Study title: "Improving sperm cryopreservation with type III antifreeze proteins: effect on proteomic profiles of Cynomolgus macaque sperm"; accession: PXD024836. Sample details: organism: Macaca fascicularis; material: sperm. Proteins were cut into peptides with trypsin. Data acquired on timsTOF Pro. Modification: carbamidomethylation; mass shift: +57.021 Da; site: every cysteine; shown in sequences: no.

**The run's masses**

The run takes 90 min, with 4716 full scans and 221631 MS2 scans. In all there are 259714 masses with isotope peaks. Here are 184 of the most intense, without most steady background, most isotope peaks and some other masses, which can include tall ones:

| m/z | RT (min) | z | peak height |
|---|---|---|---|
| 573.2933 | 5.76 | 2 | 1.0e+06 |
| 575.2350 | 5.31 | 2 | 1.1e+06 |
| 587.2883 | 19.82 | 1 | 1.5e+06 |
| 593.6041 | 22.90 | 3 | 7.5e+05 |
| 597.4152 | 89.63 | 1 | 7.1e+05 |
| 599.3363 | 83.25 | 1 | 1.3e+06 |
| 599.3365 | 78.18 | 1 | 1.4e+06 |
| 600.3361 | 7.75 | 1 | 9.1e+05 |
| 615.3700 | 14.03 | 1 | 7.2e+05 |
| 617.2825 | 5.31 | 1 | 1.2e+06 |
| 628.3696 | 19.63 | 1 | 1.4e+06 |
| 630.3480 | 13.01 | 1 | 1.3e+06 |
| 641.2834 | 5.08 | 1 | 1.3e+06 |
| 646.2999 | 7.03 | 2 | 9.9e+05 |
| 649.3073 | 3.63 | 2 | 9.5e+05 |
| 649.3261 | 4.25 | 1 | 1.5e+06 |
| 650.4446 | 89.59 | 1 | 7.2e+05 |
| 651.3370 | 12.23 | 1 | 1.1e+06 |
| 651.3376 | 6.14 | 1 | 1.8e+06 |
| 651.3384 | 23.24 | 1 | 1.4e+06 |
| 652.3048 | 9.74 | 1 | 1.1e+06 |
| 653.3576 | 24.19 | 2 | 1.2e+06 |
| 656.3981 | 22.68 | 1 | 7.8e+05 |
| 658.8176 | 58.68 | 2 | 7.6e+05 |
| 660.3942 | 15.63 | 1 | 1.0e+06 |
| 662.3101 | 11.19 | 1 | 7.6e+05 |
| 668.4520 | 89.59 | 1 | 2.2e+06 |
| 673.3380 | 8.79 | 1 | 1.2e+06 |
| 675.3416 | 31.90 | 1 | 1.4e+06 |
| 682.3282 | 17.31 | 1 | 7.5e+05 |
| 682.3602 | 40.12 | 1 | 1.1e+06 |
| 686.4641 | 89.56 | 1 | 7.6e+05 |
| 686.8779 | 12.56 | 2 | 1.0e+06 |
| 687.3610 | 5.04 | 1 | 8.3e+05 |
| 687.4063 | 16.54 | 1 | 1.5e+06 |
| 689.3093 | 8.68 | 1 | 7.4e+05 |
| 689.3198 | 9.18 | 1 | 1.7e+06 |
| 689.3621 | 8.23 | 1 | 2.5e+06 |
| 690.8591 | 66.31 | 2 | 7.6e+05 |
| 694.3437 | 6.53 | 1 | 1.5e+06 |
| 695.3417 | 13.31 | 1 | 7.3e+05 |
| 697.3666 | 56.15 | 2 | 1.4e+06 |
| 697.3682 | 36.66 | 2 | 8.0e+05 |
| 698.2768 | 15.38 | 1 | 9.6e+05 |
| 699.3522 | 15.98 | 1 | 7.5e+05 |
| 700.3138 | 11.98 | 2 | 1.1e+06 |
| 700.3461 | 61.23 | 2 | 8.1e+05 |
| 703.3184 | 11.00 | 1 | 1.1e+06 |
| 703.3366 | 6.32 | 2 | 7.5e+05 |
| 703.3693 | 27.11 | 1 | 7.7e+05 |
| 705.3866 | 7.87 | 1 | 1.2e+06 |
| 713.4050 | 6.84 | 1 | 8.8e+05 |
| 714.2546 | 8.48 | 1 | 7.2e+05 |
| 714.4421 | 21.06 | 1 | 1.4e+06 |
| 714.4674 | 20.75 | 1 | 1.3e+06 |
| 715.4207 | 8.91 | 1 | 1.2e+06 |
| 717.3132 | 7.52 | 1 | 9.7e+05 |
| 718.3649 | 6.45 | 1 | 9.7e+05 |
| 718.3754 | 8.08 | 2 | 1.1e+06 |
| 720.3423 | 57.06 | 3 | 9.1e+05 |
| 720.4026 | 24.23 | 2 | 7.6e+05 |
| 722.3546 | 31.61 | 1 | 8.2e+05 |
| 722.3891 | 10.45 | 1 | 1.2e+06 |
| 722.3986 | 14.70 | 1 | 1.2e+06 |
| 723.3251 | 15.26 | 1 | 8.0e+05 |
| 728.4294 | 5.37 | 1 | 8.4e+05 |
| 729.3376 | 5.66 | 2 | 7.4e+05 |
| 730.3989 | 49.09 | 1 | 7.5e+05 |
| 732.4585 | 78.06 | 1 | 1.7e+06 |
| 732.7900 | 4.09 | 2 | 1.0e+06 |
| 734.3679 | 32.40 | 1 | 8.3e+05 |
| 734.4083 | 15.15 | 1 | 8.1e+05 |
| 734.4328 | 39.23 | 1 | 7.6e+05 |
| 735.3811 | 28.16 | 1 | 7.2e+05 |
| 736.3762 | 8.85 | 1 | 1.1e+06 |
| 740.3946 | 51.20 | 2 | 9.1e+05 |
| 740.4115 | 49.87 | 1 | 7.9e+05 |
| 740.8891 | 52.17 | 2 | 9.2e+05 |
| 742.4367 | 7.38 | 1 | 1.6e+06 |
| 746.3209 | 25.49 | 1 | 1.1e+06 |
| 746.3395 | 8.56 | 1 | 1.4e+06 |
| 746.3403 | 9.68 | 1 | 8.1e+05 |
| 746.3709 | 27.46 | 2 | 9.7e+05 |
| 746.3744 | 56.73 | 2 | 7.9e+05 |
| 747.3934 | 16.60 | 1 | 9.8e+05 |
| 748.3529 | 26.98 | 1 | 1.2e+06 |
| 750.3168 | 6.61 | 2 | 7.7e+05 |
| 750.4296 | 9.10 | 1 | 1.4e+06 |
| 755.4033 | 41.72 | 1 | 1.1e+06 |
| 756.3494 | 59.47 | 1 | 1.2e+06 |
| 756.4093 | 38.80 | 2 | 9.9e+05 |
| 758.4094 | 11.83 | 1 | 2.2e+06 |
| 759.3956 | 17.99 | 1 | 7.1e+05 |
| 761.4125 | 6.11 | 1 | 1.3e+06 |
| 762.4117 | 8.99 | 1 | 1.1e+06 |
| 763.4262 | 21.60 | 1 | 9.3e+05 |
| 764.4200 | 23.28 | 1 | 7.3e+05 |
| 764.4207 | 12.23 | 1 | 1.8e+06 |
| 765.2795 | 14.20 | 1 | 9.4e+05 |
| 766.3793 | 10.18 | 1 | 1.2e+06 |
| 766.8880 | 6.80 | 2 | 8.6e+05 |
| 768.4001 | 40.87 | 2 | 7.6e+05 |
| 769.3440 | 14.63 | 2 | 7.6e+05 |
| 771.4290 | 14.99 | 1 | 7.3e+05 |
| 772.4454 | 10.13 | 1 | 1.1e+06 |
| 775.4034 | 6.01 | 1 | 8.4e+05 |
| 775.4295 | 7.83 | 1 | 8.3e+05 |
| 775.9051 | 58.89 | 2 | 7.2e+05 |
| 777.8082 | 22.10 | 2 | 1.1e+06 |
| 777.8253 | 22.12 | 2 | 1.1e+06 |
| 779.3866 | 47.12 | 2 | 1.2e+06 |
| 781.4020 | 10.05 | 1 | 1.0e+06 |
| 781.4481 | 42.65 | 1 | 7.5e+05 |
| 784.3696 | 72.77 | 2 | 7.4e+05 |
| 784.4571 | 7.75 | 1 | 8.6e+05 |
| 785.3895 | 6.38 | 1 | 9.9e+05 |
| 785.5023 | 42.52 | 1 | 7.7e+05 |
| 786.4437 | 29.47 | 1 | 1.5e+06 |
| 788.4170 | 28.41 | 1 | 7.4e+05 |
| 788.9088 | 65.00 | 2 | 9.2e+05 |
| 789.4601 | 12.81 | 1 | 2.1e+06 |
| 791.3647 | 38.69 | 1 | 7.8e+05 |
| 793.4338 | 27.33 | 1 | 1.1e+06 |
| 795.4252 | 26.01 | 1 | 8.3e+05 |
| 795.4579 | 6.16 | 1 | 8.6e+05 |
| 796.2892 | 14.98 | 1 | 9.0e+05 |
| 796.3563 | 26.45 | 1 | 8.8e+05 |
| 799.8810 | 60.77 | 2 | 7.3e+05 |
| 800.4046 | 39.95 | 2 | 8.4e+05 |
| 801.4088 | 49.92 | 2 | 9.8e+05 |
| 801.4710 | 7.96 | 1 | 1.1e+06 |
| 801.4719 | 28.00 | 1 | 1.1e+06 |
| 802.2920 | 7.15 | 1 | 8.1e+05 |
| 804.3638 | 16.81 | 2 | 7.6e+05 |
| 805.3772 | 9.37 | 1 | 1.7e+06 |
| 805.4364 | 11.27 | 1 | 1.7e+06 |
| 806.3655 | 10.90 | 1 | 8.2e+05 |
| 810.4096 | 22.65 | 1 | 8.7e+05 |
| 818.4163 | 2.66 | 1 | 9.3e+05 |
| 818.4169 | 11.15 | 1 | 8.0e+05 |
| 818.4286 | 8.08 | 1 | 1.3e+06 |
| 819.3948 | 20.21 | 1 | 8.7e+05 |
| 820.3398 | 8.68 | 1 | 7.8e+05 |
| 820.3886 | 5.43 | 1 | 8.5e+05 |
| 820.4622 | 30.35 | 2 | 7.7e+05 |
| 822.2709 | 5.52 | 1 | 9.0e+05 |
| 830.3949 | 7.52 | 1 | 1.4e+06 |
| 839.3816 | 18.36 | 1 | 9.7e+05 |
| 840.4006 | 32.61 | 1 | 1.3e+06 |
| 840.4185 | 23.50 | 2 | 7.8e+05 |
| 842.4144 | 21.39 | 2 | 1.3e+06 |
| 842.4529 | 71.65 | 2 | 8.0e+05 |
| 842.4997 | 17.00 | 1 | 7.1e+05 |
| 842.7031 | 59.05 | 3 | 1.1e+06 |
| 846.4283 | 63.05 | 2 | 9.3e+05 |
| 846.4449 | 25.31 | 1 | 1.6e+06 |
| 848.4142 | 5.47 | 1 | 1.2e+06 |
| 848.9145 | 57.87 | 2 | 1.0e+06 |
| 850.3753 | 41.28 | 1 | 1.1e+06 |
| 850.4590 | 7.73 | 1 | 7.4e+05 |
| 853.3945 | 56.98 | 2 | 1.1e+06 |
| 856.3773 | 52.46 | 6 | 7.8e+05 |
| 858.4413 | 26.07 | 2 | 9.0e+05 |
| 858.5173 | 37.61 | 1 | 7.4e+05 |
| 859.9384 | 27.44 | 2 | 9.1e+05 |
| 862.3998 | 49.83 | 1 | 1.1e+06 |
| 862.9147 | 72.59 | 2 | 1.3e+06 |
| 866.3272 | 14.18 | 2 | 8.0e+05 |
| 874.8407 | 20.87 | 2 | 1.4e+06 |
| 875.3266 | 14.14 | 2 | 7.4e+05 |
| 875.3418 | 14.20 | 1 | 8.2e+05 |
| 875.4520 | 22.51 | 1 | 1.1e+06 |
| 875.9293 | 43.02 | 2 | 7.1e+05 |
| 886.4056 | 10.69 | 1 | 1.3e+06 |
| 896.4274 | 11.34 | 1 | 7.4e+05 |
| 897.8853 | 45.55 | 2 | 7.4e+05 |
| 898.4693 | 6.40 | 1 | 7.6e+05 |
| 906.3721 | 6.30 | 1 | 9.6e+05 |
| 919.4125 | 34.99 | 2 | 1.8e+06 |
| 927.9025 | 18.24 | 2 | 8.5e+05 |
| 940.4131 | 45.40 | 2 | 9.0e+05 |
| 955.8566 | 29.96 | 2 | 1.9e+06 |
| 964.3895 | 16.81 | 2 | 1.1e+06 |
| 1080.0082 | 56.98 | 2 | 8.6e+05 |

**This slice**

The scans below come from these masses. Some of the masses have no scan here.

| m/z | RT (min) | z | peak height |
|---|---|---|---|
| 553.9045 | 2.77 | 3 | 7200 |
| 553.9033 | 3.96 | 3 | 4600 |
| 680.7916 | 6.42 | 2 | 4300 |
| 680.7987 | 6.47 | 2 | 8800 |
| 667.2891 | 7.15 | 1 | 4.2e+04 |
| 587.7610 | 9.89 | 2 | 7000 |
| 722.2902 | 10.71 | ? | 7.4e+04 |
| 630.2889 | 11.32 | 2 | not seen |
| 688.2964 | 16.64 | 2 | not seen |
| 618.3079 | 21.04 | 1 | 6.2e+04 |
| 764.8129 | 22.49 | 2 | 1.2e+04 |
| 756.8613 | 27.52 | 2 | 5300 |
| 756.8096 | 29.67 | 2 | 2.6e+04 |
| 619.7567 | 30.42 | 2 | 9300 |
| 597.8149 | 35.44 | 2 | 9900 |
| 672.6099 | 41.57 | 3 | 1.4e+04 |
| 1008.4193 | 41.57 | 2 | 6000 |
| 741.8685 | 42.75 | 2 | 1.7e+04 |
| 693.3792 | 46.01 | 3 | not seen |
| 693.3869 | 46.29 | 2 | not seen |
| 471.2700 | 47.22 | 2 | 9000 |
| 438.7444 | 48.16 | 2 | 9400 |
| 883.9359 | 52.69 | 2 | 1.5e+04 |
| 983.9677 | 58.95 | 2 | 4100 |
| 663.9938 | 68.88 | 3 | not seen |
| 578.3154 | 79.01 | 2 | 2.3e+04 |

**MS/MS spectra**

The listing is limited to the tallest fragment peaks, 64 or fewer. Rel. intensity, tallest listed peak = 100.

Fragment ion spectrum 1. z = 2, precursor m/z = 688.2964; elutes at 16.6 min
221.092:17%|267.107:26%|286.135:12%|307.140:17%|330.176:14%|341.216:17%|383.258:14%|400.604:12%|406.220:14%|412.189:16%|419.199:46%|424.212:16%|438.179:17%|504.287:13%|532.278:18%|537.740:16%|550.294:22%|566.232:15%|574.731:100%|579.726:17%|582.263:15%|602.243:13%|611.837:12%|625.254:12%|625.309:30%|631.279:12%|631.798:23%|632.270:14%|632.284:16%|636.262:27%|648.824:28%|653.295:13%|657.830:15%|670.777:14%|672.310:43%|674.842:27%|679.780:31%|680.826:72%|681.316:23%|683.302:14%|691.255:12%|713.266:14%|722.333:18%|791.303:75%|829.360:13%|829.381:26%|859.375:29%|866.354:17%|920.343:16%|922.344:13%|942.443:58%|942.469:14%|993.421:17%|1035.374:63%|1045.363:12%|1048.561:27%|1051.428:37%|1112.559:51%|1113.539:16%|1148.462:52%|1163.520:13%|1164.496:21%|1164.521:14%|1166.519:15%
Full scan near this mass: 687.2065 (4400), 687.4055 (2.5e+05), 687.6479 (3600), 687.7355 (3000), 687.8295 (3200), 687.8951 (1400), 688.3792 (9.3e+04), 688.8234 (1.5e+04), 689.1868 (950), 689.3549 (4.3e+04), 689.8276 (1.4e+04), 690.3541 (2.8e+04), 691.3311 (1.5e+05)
Plausible peptides:
- NLLDEHTDMCK (99%)
Peak labels: 307.140 y2; 438.179 y3; 791.303 y6; 920.343 y7; 1035.374 y8; 1148.462 y9; 574.731 y9(2+); 631.279 y10(2+); 341.216 b3; 722.333 b6; 412.189 b7(2+); 566.232 y9-17(2+); 1051.428 b9-18; 679.780 parent-17(2+)

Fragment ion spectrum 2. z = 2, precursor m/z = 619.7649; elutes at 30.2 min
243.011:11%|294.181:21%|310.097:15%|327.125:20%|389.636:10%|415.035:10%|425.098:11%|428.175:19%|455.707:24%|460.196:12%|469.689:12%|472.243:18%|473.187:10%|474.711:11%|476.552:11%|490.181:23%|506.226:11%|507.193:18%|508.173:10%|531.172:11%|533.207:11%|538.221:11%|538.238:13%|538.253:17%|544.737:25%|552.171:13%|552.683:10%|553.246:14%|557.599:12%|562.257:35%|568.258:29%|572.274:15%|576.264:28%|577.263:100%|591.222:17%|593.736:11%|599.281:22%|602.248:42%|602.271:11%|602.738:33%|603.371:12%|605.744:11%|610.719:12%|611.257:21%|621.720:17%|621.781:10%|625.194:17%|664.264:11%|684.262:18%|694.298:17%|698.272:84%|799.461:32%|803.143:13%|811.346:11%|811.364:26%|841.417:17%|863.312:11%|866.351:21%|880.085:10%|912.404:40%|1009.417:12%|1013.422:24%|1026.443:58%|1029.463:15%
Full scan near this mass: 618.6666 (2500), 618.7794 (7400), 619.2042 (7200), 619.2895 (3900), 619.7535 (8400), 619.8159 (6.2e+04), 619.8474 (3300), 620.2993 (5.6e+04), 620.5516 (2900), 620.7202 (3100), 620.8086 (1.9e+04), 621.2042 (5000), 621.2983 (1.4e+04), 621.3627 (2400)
Plausible peptides: unassigned

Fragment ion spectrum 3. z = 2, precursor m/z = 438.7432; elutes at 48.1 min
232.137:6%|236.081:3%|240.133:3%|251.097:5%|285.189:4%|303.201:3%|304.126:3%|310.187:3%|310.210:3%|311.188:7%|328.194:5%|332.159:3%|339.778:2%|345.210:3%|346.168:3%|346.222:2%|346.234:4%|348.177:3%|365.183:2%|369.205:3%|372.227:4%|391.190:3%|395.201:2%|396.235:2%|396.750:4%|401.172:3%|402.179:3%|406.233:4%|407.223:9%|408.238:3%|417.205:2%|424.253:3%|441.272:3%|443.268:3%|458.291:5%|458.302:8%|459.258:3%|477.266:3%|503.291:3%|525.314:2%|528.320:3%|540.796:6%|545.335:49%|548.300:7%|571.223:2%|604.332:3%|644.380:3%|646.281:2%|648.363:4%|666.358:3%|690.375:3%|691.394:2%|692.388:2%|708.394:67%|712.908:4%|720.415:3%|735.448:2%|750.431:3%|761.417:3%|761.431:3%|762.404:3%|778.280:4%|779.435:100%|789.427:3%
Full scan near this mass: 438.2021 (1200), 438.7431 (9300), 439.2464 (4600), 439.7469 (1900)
Plausible peptides:
- PAYSILGR (99%)
Peak labels: 232.137 y2; 458.302 y4; 545.335 y5; 708.394 y6; 779.435 y7; 332.159 b3; 328.194 y3-17; 441.272 y4-17; 528.320 y5-17; 690.375 y6-18; 761.431 y7-18; 762.404 y7-17; 401.172 b4-18; 477.266 internal YSIL

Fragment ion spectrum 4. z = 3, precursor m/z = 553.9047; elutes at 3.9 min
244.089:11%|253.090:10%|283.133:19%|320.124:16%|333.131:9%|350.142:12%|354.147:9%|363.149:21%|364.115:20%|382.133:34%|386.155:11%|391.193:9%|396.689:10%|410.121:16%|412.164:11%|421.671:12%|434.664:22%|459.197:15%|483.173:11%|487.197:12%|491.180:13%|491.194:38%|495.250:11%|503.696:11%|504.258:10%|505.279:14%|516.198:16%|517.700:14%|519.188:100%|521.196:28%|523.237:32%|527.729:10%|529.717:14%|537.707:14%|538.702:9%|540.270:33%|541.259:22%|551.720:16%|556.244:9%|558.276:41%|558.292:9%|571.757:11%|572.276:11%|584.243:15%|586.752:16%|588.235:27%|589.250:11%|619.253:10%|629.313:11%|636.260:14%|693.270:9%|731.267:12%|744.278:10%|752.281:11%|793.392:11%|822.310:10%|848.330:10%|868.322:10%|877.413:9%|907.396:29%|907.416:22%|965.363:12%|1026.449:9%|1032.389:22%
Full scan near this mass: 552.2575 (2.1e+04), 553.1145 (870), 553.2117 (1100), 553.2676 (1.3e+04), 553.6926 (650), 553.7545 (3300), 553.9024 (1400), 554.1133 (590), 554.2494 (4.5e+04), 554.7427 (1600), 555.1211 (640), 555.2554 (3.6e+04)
Plausible peptides:
- HEDHPHN[+0.9840]YAPANEK (75%)
Peak labels: 558.292 y5; 629.313 y6; 396.689 y7(2+); 907.416 y8; 382.133 b3; 519.188 b4; 868.322 b7; 434.664 b7(2+); 516.198 b8(2+); 551.720 b9(2+); 540.270 y5-18; 541.259 y5-17; 1026.449 y9-18; 354.147 a3; 491.194 a4; 350.142 internal DHP; 584.243 internal PHN[+0.9840]YA

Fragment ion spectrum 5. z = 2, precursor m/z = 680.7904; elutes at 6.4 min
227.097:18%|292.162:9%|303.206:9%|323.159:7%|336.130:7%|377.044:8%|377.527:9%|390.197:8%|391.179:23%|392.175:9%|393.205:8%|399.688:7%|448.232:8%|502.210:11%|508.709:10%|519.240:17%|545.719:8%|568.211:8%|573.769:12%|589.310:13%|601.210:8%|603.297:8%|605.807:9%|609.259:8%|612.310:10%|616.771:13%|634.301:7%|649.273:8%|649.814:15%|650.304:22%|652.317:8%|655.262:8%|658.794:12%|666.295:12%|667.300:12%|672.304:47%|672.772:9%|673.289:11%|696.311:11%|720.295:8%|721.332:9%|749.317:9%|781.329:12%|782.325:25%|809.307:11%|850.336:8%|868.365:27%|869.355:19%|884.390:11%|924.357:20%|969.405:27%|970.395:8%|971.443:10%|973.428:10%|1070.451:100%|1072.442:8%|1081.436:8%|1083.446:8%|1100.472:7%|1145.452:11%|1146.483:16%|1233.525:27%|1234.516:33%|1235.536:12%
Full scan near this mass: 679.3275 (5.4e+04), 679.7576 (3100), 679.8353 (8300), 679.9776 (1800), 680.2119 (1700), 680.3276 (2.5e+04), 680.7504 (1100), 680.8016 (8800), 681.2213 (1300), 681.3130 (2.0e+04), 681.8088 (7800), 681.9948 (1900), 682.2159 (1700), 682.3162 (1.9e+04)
Plausible peptides:
- SQSSSYSQTEEK (75%)
Peak labels: 634.301 y5; 721.332 y6; 884.390 y7; 971.443 y8

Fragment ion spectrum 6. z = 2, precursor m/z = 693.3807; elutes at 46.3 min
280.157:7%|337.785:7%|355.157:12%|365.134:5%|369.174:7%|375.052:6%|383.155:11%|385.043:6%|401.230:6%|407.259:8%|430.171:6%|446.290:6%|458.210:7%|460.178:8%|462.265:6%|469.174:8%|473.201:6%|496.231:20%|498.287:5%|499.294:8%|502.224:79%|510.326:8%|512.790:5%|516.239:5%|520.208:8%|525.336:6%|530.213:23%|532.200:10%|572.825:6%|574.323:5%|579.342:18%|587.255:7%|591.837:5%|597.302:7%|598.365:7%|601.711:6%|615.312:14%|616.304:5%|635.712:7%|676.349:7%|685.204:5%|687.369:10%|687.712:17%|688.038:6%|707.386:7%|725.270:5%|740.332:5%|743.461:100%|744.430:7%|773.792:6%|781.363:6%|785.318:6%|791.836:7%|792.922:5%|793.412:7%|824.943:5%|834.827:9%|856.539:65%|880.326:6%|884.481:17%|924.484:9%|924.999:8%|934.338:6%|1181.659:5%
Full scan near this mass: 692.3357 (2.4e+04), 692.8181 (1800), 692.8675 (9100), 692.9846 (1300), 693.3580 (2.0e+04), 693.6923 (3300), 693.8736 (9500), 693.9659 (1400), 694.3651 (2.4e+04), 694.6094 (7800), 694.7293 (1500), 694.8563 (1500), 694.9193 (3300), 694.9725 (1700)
Plausible peptides:
- FGN[-17.0265]EVIPVTVTVK (35%)
Peak labels: 446.290 y4; 743.461 y7; 856.539 y8; 1181.659 y11; 383.155 internal GN[-17.0265]EV

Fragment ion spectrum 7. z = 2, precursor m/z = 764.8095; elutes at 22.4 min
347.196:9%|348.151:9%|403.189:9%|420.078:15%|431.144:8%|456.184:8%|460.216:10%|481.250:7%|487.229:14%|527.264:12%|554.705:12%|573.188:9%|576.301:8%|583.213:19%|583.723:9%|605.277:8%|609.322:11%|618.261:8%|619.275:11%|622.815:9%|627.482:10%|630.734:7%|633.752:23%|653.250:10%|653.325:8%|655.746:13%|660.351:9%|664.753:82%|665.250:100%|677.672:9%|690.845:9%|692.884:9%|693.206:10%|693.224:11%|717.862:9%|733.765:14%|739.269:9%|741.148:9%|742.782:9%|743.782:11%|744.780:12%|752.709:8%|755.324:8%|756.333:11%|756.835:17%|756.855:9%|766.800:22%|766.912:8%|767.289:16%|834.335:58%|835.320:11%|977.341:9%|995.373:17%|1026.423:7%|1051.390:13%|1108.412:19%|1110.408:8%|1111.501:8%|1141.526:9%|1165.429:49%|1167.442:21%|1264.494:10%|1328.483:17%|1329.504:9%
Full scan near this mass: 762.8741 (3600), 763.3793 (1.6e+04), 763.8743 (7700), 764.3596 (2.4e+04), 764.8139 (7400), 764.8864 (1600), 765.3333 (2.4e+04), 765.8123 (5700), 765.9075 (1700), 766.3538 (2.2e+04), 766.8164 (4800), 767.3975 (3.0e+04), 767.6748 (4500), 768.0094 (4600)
Plausible peptides:
- TVYGGGCSEMLM[+15.9949]AH (95%)
- TVYGGGCSEM[+15.9949]LMAH (5%)
The fragments leave the site open.
Peak labels (top candidate): 487.229 y4; 618.261 y5; 834.335 y7; 1051.390 y9; 1108.412 y10; 554.705 y10(2+); 1165.429 y11; 583.213 y11(2+); 1328.483 y12; 664.753 y12(2+); 1264.494 y12-64; 655.746 y12-18(2+); 403.189 b4-18; 460.216 b5-18; 665.250 y12(2+)+i

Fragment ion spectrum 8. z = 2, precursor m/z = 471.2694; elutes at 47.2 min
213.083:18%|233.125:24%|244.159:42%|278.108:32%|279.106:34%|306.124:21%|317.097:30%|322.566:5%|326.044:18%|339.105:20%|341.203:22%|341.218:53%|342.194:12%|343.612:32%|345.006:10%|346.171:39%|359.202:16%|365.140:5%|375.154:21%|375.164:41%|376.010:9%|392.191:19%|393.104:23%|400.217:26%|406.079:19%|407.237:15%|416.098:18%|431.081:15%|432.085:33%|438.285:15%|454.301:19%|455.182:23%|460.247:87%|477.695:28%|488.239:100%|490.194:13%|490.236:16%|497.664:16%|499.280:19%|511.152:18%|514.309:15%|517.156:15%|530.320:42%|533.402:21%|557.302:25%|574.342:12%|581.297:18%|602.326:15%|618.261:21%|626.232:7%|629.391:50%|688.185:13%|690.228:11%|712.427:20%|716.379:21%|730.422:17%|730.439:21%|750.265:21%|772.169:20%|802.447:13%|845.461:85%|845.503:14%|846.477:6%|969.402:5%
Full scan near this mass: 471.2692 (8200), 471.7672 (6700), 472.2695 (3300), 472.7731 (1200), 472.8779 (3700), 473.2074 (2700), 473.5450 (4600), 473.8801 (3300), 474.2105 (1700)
Plausible peptides: no peptide assigned

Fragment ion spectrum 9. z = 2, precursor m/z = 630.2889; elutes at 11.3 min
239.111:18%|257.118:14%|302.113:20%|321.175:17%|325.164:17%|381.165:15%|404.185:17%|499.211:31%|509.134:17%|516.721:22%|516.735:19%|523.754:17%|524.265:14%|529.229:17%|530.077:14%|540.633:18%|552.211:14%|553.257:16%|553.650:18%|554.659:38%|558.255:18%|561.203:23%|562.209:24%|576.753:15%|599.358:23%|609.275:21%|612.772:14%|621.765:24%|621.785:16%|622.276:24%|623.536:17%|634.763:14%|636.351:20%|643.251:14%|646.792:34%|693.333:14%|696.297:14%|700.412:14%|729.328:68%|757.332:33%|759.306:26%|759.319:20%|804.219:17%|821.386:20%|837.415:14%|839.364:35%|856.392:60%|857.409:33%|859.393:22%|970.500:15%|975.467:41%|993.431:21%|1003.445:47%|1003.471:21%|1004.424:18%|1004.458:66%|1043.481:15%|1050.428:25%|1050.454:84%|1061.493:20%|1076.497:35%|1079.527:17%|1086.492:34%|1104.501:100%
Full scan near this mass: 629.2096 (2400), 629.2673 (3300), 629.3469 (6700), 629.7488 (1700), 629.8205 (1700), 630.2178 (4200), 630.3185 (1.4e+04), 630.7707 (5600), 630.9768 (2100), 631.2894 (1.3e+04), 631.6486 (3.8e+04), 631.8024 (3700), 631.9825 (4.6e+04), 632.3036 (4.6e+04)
Plausible peptides:
- CEDRPVVFTH (99%)
Peak labels: 257.118 y2; 404.185 y3; 970.500 y8; 561.203 b4; 757.332 b6; 856.392 b7; 1003.471 b8; 1104.501 b9; 239.111 y2-18; 839.364 b7-17; 1086.492 b9-18; 729.328 a6; 975.467 a8; 621.785 parent-17(2+)

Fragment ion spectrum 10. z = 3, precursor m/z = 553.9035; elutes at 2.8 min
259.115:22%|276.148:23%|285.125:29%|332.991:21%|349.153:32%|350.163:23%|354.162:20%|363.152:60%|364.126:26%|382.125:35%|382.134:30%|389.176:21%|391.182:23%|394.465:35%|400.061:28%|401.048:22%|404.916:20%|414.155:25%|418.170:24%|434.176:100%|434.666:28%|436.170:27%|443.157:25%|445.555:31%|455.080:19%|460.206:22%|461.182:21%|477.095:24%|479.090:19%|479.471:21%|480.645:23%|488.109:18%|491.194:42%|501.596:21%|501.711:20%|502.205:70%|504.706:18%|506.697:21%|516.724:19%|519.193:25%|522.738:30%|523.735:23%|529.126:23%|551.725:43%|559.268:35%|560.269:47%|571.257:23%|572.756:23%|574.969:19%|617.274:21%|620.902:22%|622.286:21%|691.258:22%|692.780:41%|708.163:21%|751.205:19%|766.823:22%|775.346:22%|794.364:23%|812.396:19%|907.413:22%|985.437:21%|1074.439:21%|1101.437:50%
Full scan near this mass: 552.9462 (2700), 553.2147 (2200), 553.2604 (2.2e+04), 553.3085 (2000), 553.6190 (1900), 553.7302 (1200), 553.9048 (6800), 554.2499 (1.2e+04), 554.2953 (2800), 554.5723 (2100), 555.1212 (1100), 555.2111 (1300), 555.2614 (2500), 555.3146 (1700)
Plausible peptides:
- HEDHPHNYAPAN[+0.9840]EK (95%)
Peak labels: 391.182 y3; 559.268 y5; 907.413 y8; 522.738 y9(2+); 571.257 y10(2+); 382.134 b3; 519.193 b4; 434.176 b7(2+); 1101.437 b9; 692.780 b12(2+); 364.126 b3-18; 506.697 b8-18(2+); 491.194 a4

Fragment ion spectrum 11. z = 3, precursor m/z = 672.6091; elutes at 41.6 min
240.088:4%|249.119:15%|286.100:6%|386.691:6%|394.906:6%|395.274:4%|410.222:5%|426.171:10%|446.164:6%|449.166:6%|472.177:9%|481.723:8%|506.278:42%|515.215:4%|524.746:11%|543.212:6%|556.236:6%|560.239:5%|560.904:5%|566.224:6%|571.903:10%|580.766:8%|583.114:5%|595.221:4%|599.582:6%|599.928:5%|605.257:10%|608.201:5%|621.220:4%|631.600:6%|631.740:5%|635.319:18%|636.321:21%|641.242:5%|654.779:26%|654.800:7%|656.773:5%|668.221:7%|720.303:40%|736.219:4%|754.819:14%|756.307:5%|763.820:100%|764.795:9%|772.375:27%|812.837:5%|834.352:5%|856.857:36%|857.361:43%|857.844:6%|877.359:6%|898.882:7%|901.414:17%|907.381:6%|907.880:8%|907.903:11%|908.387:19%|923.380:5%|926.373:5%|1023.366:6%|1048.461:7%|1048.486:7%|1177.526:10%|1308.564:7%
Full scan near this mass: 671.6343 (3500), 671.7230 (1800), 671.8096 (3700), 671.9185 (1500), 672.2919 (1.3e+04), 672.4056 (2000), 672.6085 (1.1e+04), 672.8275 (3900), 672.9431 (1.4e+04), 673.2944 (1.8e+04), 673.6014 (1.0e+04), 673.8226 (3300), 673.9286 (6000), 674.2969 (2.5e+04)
Plausible peptides:
- DSTWSMMEFEHEPHPR (99%)
Peak labels: 506.278 y4; 635.319 y5; 772.375 y6; 386.691 y6(2+); 901.414 y7; 1048.486 y8; 524.746 y8(2+); 1177.526 y9; 1308.564 y10; 720.303 y11(2+); 763.820 y12(2+); 856.857 y13(2+); 907.381 y14(2+); 605.257 y14(3+); 754.819 y12-18(2+); 286.100 b3-18; 472.177 b4-18; 543.212 internal EFEH; 857.361 y13(2+)+i; 907.880 y14(2+)+i

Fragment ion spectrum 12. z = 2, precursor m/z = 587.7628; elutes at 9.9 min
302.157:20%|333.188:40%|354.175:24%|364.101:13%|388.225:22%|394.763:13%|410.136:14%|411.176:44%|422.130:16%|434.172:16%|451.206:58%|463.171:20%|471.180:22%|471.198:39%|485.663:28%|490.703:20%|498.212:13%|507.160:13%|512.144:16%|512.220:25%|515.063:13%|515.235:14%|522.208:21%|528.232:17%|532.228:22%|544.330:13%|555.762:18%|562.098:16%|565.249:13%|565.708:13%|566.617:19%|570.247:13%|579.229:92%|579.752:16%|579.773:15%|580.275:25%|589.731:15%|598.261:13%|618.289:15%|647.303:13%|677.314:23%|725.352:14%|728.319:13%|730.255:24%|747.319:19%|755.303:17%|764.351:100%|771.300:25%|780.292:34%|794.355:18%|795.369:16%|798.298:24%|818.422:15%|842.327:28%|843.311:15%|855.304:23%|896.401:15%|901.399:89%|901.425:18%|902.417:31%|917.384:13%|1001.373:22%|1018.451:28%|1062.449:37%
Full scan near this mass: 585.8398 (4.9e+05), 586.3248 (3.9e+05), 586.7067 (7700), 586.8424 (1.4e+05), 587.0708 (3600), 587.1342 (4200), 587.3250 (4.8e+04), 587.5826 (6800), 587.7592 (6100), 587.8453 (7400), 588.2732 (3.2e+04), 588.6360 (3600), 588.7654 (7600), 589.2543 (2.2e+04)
Plausible peptides:
- LCHSSQEWK (95%)
Peak labels: 333.188 y2; 677.314 y5; 764.351 y6; 901.399 y7; 451.206 y7(2+); 411.176 b3; 498.212 b4; 842.327 b7; 747.319 y6-17; 522.208 y8-18(2+)

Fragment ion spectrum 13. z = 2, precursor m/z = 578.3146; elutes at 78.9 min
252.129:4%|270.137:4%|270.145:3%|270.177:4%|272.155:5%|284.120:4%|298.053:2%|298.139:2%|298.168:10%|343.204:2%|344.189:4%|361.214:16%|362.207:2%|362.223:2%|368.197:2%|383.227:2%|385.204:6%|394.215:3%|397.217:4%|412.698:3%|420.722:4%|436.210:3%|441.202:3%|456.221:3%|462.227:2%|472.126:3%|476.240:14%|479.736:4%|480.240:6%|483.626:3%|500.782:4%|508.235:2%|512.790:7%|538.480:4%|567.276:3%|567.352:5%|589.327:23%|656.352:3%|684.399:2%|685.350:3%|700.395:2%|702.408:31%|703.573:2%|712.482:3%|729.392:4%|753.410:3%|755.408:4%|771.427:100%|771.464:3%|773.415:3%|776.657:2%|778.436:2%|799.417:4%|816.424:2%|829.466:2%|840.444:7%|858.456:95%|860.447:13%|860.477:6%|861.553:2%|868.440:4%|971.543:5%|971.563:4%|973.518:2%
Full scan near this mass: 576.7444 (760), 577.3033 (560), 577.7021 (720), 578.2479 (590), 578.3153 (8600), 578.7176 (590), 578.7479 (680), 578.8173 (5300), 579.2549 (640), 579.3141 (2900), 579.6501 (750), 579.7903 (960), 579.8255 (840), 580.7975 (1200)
Plausible peptides: unassigned

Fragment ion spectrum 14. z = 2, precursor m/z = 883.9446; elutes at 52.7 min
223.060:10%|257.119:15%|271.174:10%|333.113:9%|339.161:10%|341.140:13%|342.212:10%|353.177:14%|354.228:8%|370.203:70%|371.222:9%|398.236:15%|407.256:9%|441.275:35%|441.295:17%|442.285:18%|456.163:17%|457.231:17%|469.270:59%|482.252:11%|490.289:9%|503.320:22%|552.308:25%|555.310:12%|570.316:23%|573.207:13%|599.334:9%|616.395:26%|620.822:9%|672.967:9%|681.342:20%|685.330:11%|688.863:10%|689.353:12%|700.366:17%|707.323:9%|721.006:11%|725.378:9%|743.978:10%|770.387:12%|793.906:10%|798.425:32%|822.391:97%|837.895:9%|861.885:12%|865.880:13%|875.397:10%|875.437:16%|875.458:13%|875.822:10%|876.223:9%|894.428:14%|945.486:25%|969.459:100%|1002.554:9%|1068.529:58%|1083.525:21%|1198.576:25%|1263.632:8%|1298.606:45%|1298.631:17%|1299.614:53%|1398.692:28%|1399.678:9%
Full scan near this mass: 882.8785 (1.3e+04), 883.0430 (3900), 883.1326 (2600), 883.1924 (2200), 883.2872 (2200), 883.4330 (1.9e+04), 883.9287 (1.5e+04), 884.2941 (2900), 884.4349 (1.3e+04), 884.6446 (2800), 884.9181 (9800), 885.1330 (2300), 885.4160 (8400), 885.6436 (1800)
Plausible peptides:
- AQGLVTEVFPDSTFQK (90%)
Peak labels: 822.391 y7; 969.459 y8; 1068.529 y9; 1298.631 y11; 257.119 b3; 370.203 b4; 469.270 b5; 570.316 b6; 798.425 b8; 945.486 b9; 707.323 y6-18; 353.177 b4-17; 552.308 b6-18; 681.342 b7-18; 342.212 a4; 441.275 a5; 875.437 parent-17(2+); 371.222 internal GLVT; 398.236 internal QGLV

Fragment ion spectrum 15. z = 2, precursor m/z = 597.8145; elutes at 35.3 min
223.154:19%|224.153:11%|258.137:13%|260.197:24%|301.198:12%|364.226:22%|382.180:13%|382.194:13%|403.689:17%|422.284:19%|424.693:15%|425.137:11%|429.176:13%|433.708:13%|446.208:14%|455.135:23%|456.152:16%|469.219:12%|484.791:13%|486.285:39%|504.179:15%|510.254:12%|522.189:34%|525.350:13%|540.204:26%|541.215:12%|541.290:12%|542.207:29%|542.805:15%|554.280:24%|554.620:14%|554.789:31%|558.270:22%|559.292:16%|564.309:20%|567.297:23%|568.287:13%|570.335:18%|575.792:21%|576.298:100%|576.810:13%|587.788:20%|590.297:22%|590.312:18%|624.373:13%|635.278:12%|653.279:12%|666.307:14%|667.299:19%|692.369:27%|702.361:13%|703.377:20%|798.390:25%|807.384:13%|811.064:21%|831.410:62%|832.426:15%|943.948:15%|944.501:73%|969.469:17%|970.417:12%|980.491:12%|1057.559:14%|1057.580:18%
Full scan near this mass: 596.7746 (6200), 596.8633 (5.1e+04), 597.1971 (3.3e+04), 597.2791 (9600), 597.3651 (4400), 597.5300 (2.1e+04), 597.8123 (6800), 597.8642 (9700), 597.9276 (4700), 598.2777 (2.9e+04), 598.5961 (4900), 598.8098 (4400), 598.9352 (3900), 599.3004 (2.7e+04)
Plausible peptides:
- HLIEAQLGGEK (90%)
Peak labels: 702.361 y7; 831.410 y8; 944.501 y9; 1057.580 y10; 364.226 b3; 564.309 b5; 692.369 b6; 223.154 a2

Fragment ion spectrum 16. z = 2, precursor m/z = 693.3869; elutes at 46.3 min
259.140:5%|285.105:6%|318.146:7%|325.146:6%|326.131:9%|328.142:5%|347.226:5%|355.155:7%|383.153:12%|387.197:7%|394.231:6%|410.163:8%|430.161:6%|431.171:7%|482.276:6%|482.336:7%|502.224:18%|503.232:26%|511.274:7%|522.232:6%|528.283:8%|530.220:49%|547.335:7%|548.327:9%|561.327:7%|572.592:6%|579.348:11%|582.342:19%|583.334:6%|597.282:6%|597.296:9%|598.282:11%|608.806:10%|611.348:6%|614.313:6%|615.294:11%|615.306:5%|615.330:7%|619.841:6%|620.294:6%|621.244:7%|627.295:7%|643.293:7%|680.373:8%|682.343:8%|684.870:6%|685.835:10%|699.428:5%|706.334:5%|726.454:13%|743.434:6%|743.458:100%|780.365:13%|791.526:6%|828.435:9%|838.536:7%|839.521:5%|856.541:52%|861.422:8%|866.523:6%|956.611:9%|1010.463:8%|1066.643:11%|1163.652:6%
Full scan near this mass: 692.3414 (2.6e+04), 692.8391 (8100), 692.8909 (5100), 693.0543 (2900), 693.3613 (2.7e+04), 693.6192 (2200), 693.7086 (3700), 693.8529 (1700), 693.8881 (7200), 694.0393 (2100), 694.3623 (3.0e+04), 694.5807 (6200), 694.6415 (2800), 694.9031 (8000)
Plausible peptides:
- FGN[-17.0265]EVIPVTVTVK (40%)
Peak labels: 347.226 y3; 547.335 y5; 743.458 y7; 856.541 y8; 619.841 y12(2+); 530.220 b5; 643.293 b6; 838.536 y8-18; 839.521 y8-17; 1066.643 y10-18; 1163.652 y11-18; 502.224 a5; 615.306 a6; 684.870 parent-17(2+); 326.131 internal N[-17.0265]EV; 383.153 internal GN[-17.0265]EV

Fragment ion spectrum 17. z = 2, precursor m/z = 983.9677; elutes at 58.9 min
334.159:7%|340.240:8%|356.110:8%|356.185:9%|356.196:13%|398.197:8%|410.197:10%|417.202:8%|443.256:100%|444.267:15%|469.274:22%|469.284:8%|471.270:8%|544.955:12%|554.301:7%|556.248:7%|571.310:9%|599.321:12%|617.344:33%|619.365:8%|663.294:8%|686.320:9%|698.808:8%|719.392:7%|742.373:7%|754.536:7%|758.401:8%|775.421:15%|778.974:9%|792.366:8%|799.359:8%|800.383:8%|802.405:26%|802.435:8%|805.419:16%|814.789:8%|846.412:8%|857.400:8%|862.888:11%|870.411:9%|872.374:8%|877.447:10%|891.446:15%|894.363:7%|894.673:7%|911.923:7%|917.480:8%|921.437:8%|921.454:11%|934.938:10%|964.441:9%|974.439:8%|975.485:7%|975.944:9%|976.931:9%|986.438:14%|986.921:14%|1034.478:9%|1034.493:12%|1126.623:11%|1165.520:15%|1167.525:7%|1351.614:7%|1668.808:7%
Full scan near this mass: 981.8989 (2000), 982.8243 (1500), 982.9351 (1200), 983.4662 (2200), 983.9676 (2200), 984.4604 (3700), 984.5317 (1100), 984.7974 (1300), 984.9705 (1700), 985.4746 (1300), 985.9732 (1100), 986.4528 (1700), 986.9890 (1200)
Plausible peptides:
- VQQLFWMNDSFQPQAK (99%)
Peak labels: 443.256 y4; 571.310 y5; 805.419 y7; 1034.493 y9; 1165.520 y10; 1351.614 y11; 870.411 y14(2+); 356.196 b3; 469.274 b4; 802.435 b6; 554.301 y5-17; 599.321 b5-17

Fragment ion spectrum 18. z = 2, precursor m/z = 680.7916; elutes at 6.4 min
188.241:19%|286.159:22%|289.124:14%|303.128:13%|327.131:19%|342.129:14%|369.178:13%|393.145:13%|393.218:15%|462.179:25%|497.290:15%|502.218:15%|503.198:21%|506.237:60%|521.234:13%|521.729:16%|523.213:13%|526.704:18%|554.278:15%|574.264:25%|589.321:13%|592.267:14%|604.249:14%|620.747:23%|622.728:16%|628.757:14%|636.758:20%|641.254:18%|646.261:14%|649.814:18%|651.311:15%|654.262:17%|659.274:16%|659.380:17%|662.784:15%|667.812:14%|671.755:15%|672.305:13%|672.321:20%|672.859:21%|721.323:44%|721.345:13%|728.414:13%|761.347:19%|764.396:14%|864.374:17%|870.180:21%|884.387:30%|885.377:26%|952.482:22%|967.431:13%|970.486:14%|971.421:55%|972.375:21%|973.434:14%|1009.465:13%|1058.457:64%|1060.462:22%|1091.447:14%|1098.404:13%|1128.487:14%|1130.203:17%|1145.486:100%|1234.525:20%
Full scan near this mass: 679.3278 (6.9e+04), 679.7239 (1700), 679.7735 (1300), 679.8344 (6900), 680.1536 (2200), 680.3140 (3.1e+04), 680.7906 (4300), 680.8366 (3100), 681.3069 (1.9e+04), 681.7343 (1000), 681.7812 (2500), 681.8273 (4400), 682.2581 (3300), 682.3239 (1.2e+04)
Plausible peptides:
- SQSSSYSQTEEK (99%)
Peak labels: 506.237 y4; 721.323 y6; 884.387 y7; 971.421 y8; 1058.457 y9; 1145.486 y10; 303.128 b3; 628.757 y11-17(2+)

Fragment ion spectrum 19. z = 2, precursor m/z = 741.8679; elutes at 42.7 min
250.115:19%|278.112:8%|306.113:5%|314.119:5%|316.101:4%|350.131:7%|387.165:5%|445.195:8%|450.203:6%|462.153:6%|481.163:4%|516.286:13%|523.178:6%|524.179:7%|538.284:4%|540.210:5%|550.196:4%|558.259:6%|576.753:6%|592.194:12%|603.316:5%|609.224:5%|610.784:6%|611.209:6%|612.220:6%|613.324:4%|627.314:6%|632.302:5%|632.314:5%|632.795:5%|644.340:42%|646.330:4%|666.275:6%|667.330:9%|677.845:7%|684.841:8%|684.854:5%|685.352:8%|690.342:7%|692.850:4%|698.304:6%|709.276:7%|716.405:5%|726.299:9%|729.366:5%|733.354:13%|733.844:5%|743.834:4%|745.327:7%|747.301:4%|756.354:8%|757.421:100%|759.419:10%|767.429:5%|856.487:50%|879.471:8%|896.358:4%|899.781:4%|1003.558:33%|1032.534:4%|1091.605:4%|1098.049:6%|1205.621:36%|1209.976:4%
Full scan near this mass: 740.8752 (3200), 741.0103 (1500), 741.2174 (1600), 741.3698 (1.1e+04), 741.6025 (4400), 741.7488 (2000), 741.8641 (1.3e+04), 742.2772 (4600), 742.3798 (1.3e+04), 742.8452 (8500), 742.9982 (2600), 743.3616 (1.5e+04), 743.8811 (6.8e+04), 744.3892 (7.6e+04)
Plausible peptides:
- NYN[+0.9840]SFVLQNLNR (98%)
Peak labels: 516.286 y4; 644.340 y5; 757.421 y6; 856.487 y7; 1003.558 y8; 1205.621 y10; 603.316 y10(2+); 684.854 y11(2+); 278.112 b2; 726.299 b6; 627.314 y5-17; 462.153 b4-18; 609.224 b5-18; 709.276 b6-17; 250.115 a2; 698.304 a6; 733.354 parent-17(2+); 350.131 internal N[+0.9840]SF; 685.352 y11(2+)+i

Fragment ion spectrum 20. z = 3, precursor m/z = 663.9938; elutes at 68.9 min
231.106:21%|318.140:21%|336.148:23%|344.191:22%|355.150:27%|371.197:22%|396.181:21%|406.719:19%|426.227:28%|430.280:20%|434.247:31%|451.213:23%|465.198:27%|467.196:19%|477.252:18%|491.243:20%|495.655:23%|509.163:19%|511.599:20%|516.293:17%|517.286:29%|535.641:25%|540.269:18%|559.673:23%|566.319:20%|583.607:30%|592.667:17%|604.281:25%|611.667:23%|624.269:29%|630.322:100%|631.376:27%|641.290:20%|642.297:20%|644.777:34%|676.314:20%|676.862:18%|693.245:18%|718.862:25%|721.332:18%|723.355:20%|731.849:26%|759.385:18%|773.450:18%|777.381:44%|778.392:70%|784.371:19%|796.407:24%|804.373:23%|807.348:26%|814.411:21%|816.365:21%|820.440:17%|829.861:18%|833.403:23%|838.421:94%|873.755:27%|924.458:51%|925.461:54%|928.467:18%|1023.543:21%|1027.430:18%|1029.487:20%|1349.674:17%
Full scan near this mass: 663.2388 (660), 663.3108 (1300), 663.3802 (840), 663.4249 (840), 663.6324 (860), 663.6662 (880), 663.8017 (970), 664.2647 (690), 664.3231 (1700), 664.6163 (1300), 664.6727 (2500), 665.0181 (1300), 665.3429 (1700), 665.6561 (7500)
Plausible peptides:
- SFTFASPTQVFFNGANVR (90%)
Peak labels: 516.293 y5; 630.322 y6; 777.381 y7; 924.458 y8; 1023.543 y9; 1349.674 y12; 718.862 y13(2+); 336.148 b3; 641.290 b6; 371.197 y3-17; 318.140 b3-18; 925.461 y8+i

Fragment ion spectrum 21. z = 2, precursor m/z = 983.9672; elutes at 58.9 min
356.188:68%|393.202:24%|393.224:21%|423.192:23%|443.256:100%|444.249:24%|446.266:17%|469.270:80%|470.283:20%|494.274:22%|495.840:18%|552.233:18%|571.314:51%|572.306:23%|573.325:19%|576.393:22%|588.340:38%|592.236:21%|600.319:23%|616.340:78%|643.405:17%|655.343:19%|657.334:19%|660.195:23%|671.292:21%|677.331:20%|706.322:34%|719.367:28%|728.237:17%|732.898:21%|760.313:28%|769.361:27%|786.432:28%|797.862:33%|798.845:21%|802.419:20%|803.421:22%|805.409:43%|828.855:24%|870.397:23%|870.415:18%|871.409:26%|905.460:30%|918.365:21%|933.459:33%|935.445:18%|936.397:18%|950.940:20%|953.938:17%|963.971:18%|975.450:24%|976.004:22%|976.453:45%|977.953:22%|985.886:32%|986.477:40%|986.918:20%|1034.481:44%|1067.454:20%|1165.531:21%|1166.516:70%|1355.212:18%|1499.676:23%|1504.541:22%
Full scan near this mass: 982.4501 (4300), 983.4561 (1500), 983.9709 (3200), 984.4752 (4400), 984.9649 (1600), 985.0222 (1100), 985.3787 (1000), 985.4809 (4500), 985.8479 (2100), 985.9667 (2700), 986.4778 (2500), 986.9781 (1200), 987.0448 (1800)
The same precursor as scan 17 and at about the same time. Recurring here: scan 17's b4, b6, y4, y5, y7, y9, y10 and y14(2+).
Plausible peptides:
- VQQLFWMNDSFQPQAK (99%)
Peak labels: 443.256 y4; 571.314 y5; 805.409 y7; 1034.481 y9; 1165.531 y10; 870.415 y14(2+); 356.188 b3; 469.270 b4; 616.340 b5; 802.419 b6; 933.459 b7; 797.862 y13-17(2+); 905.460 a7; 975.450 parent-17(2+)

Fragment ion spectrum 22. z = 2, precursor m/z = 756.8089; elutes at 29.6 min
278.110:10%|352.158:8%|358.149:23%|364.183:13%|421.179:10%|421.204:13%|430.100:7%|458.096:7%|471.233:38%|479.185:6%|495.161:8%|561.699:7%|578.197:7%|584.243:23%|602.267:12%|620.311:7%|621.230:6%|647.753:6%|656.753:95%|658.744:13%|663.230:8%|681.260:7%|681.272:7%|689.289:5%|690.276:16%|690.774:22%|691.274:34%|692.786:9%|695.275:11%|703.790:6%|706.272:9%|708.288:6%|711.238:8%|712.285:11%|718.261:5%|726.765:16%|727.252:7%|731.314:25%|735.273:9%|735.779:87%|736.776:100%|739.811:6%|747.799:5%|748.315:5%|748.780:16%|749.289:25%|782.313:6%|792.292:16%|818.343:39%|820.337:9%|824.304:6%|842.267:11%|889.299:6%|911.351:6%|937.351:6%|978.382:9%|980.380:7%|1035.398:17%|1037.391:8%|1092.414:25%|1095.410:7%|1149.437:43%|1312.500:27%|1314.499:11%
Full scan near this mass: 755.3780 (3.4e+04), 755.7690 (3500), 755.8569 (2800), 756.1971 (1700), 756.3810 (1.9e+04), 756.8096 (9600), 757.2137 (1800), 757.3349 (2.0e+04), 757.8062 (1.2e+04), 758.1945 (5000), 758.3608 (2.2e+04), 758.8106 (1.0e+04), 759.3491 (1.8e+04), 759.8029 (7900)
Relative to scan 7, the neutral mass is about 16.00 Da lighter. Shifted by that mass: scan 7's y4 to 471.233, y5 to 602.267, y7 to 818.343, y9 to 1035.398, y10 to 1092.414.
Plausible peptides:
- TVYGGGCSEMLMAH (99%)
Peak labels: 358.149 y3; 471.233 y4; 602.267 y5; 731.314 y6; 818.343 y7; 978.382 y8; 1035.398 y9; 1092.414 y10; 1149.437 y11; 1312.500 y12; 656.753 y12(2+); 364.183 b3; 421.204 b4; 695.275 b7; 782.313 b8; 911.351 b9; 647.753 y12-18(2+); 747.799 parent-18(2+); 278.110 internal YGG

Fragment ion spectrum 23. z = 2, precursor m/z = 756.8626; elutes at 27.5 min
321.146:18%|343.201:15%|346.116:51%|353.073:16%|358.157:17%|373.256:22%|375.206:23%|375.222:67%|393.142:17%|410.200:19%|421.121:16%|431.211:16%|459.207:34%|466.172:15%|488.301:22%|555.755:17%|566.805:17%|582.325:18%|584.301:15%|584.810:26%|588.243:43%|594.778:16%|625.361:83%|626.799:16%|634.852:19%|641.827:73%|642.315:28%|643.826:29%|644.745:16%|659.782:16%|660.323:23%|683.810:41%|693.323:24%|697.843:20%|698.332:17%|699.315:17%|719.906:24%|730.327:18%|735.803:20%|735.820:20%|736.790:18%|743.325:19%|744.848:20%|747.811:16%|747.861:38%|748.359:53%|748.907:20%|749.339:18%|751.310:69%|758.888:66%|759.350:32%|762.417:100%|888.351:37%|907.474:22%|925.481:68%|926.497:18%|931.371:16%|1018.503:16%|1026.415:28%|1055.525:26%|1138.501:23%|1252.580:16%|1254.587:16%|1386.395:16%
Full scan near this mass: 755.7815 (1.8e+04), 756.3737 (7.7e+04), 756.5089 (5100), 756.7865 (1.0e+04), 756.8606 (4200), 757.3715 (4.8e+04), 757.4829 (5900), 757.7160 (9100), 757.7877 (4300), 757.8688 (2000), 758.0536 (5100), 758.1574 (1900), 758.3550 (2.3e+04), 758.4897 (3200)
Plausible peptides:
- TEDLEYHHLLDK (99%)
Peak labels: 375.222 y3; 488.301 y4; 625.361 y5; 762.417 y6; 925.481 y7; 584.301 y9(2+); 641.827 y10(2+); 346.116 b3; 459.207 b4; 588.243 b5; 751.310 b6; 888.351 b7; 1138.501 b9; 683.810 b11(2+); 907.474 y7-18; 697.843 y11-17(2+); 431.211 a4; 747.861 parent-18(2+); 748.359 parent-17(2+); 358.157 internal EDL

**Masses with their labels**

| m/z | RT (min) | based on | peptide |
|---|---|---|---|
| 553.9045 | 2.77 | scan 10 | HEDHPHNYAPAN[+0.9840]EK |
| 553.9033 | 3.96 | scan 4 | HEDHPHN[+0.9840]YAPANEK (uncertain) |
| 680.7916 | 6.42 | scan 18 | SQSSSYSQTEEK |
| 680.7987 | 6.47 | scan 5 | SQSSSYSQTEEK (uncertain) |
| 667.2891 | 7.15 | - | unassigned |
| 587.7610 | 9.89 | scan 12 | LCHSSQEWK |
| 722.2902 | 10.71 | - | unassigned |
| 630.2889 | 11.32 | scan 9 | CEDRPVVFTH |
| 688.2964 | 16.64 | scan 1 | NLLDEHTDMCK |
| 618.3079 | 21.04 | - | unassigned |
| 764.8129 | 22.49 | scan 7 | TVYGGGCSEMLM[+15.9949]AH (site uncertain) |
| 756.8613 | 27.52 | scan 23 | TEDLEYHHLLDK |
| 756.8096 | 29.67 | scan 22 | TVYGGGCSEMLMAH |
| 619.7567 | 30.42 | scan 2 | unassigned |
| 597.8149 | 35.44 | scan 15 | HLIEAQLGGEK |
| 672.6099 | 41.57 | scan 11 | DSTWSMMEFEHEPHPR |
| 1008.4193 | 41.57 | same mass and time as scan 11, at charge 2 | DSTWSMMEFEHEPHPR |
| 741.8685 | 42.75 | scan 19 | NYN[+0.9840]SFVLQNLNR |
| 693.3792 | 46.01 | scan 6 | FGN[-17.0265]EVIPVTVTVK (only a guess) |
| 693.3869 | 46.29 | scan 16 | FGN[-17.0265]EVIPVTVTVK (only a guess) |
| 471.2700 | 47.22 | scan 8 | unassigned |
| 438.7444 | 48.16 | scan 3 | PAYSILGR |
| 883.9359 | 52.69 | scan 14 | AQGLVTEVFPDSTFQK |
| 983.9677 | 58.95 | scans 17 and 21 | VQQLFWMNDSFQPQAK |
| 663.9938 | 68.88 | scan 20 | SFTFASPTQVFFNGANVR |
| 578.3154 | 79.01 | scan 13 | unassigned |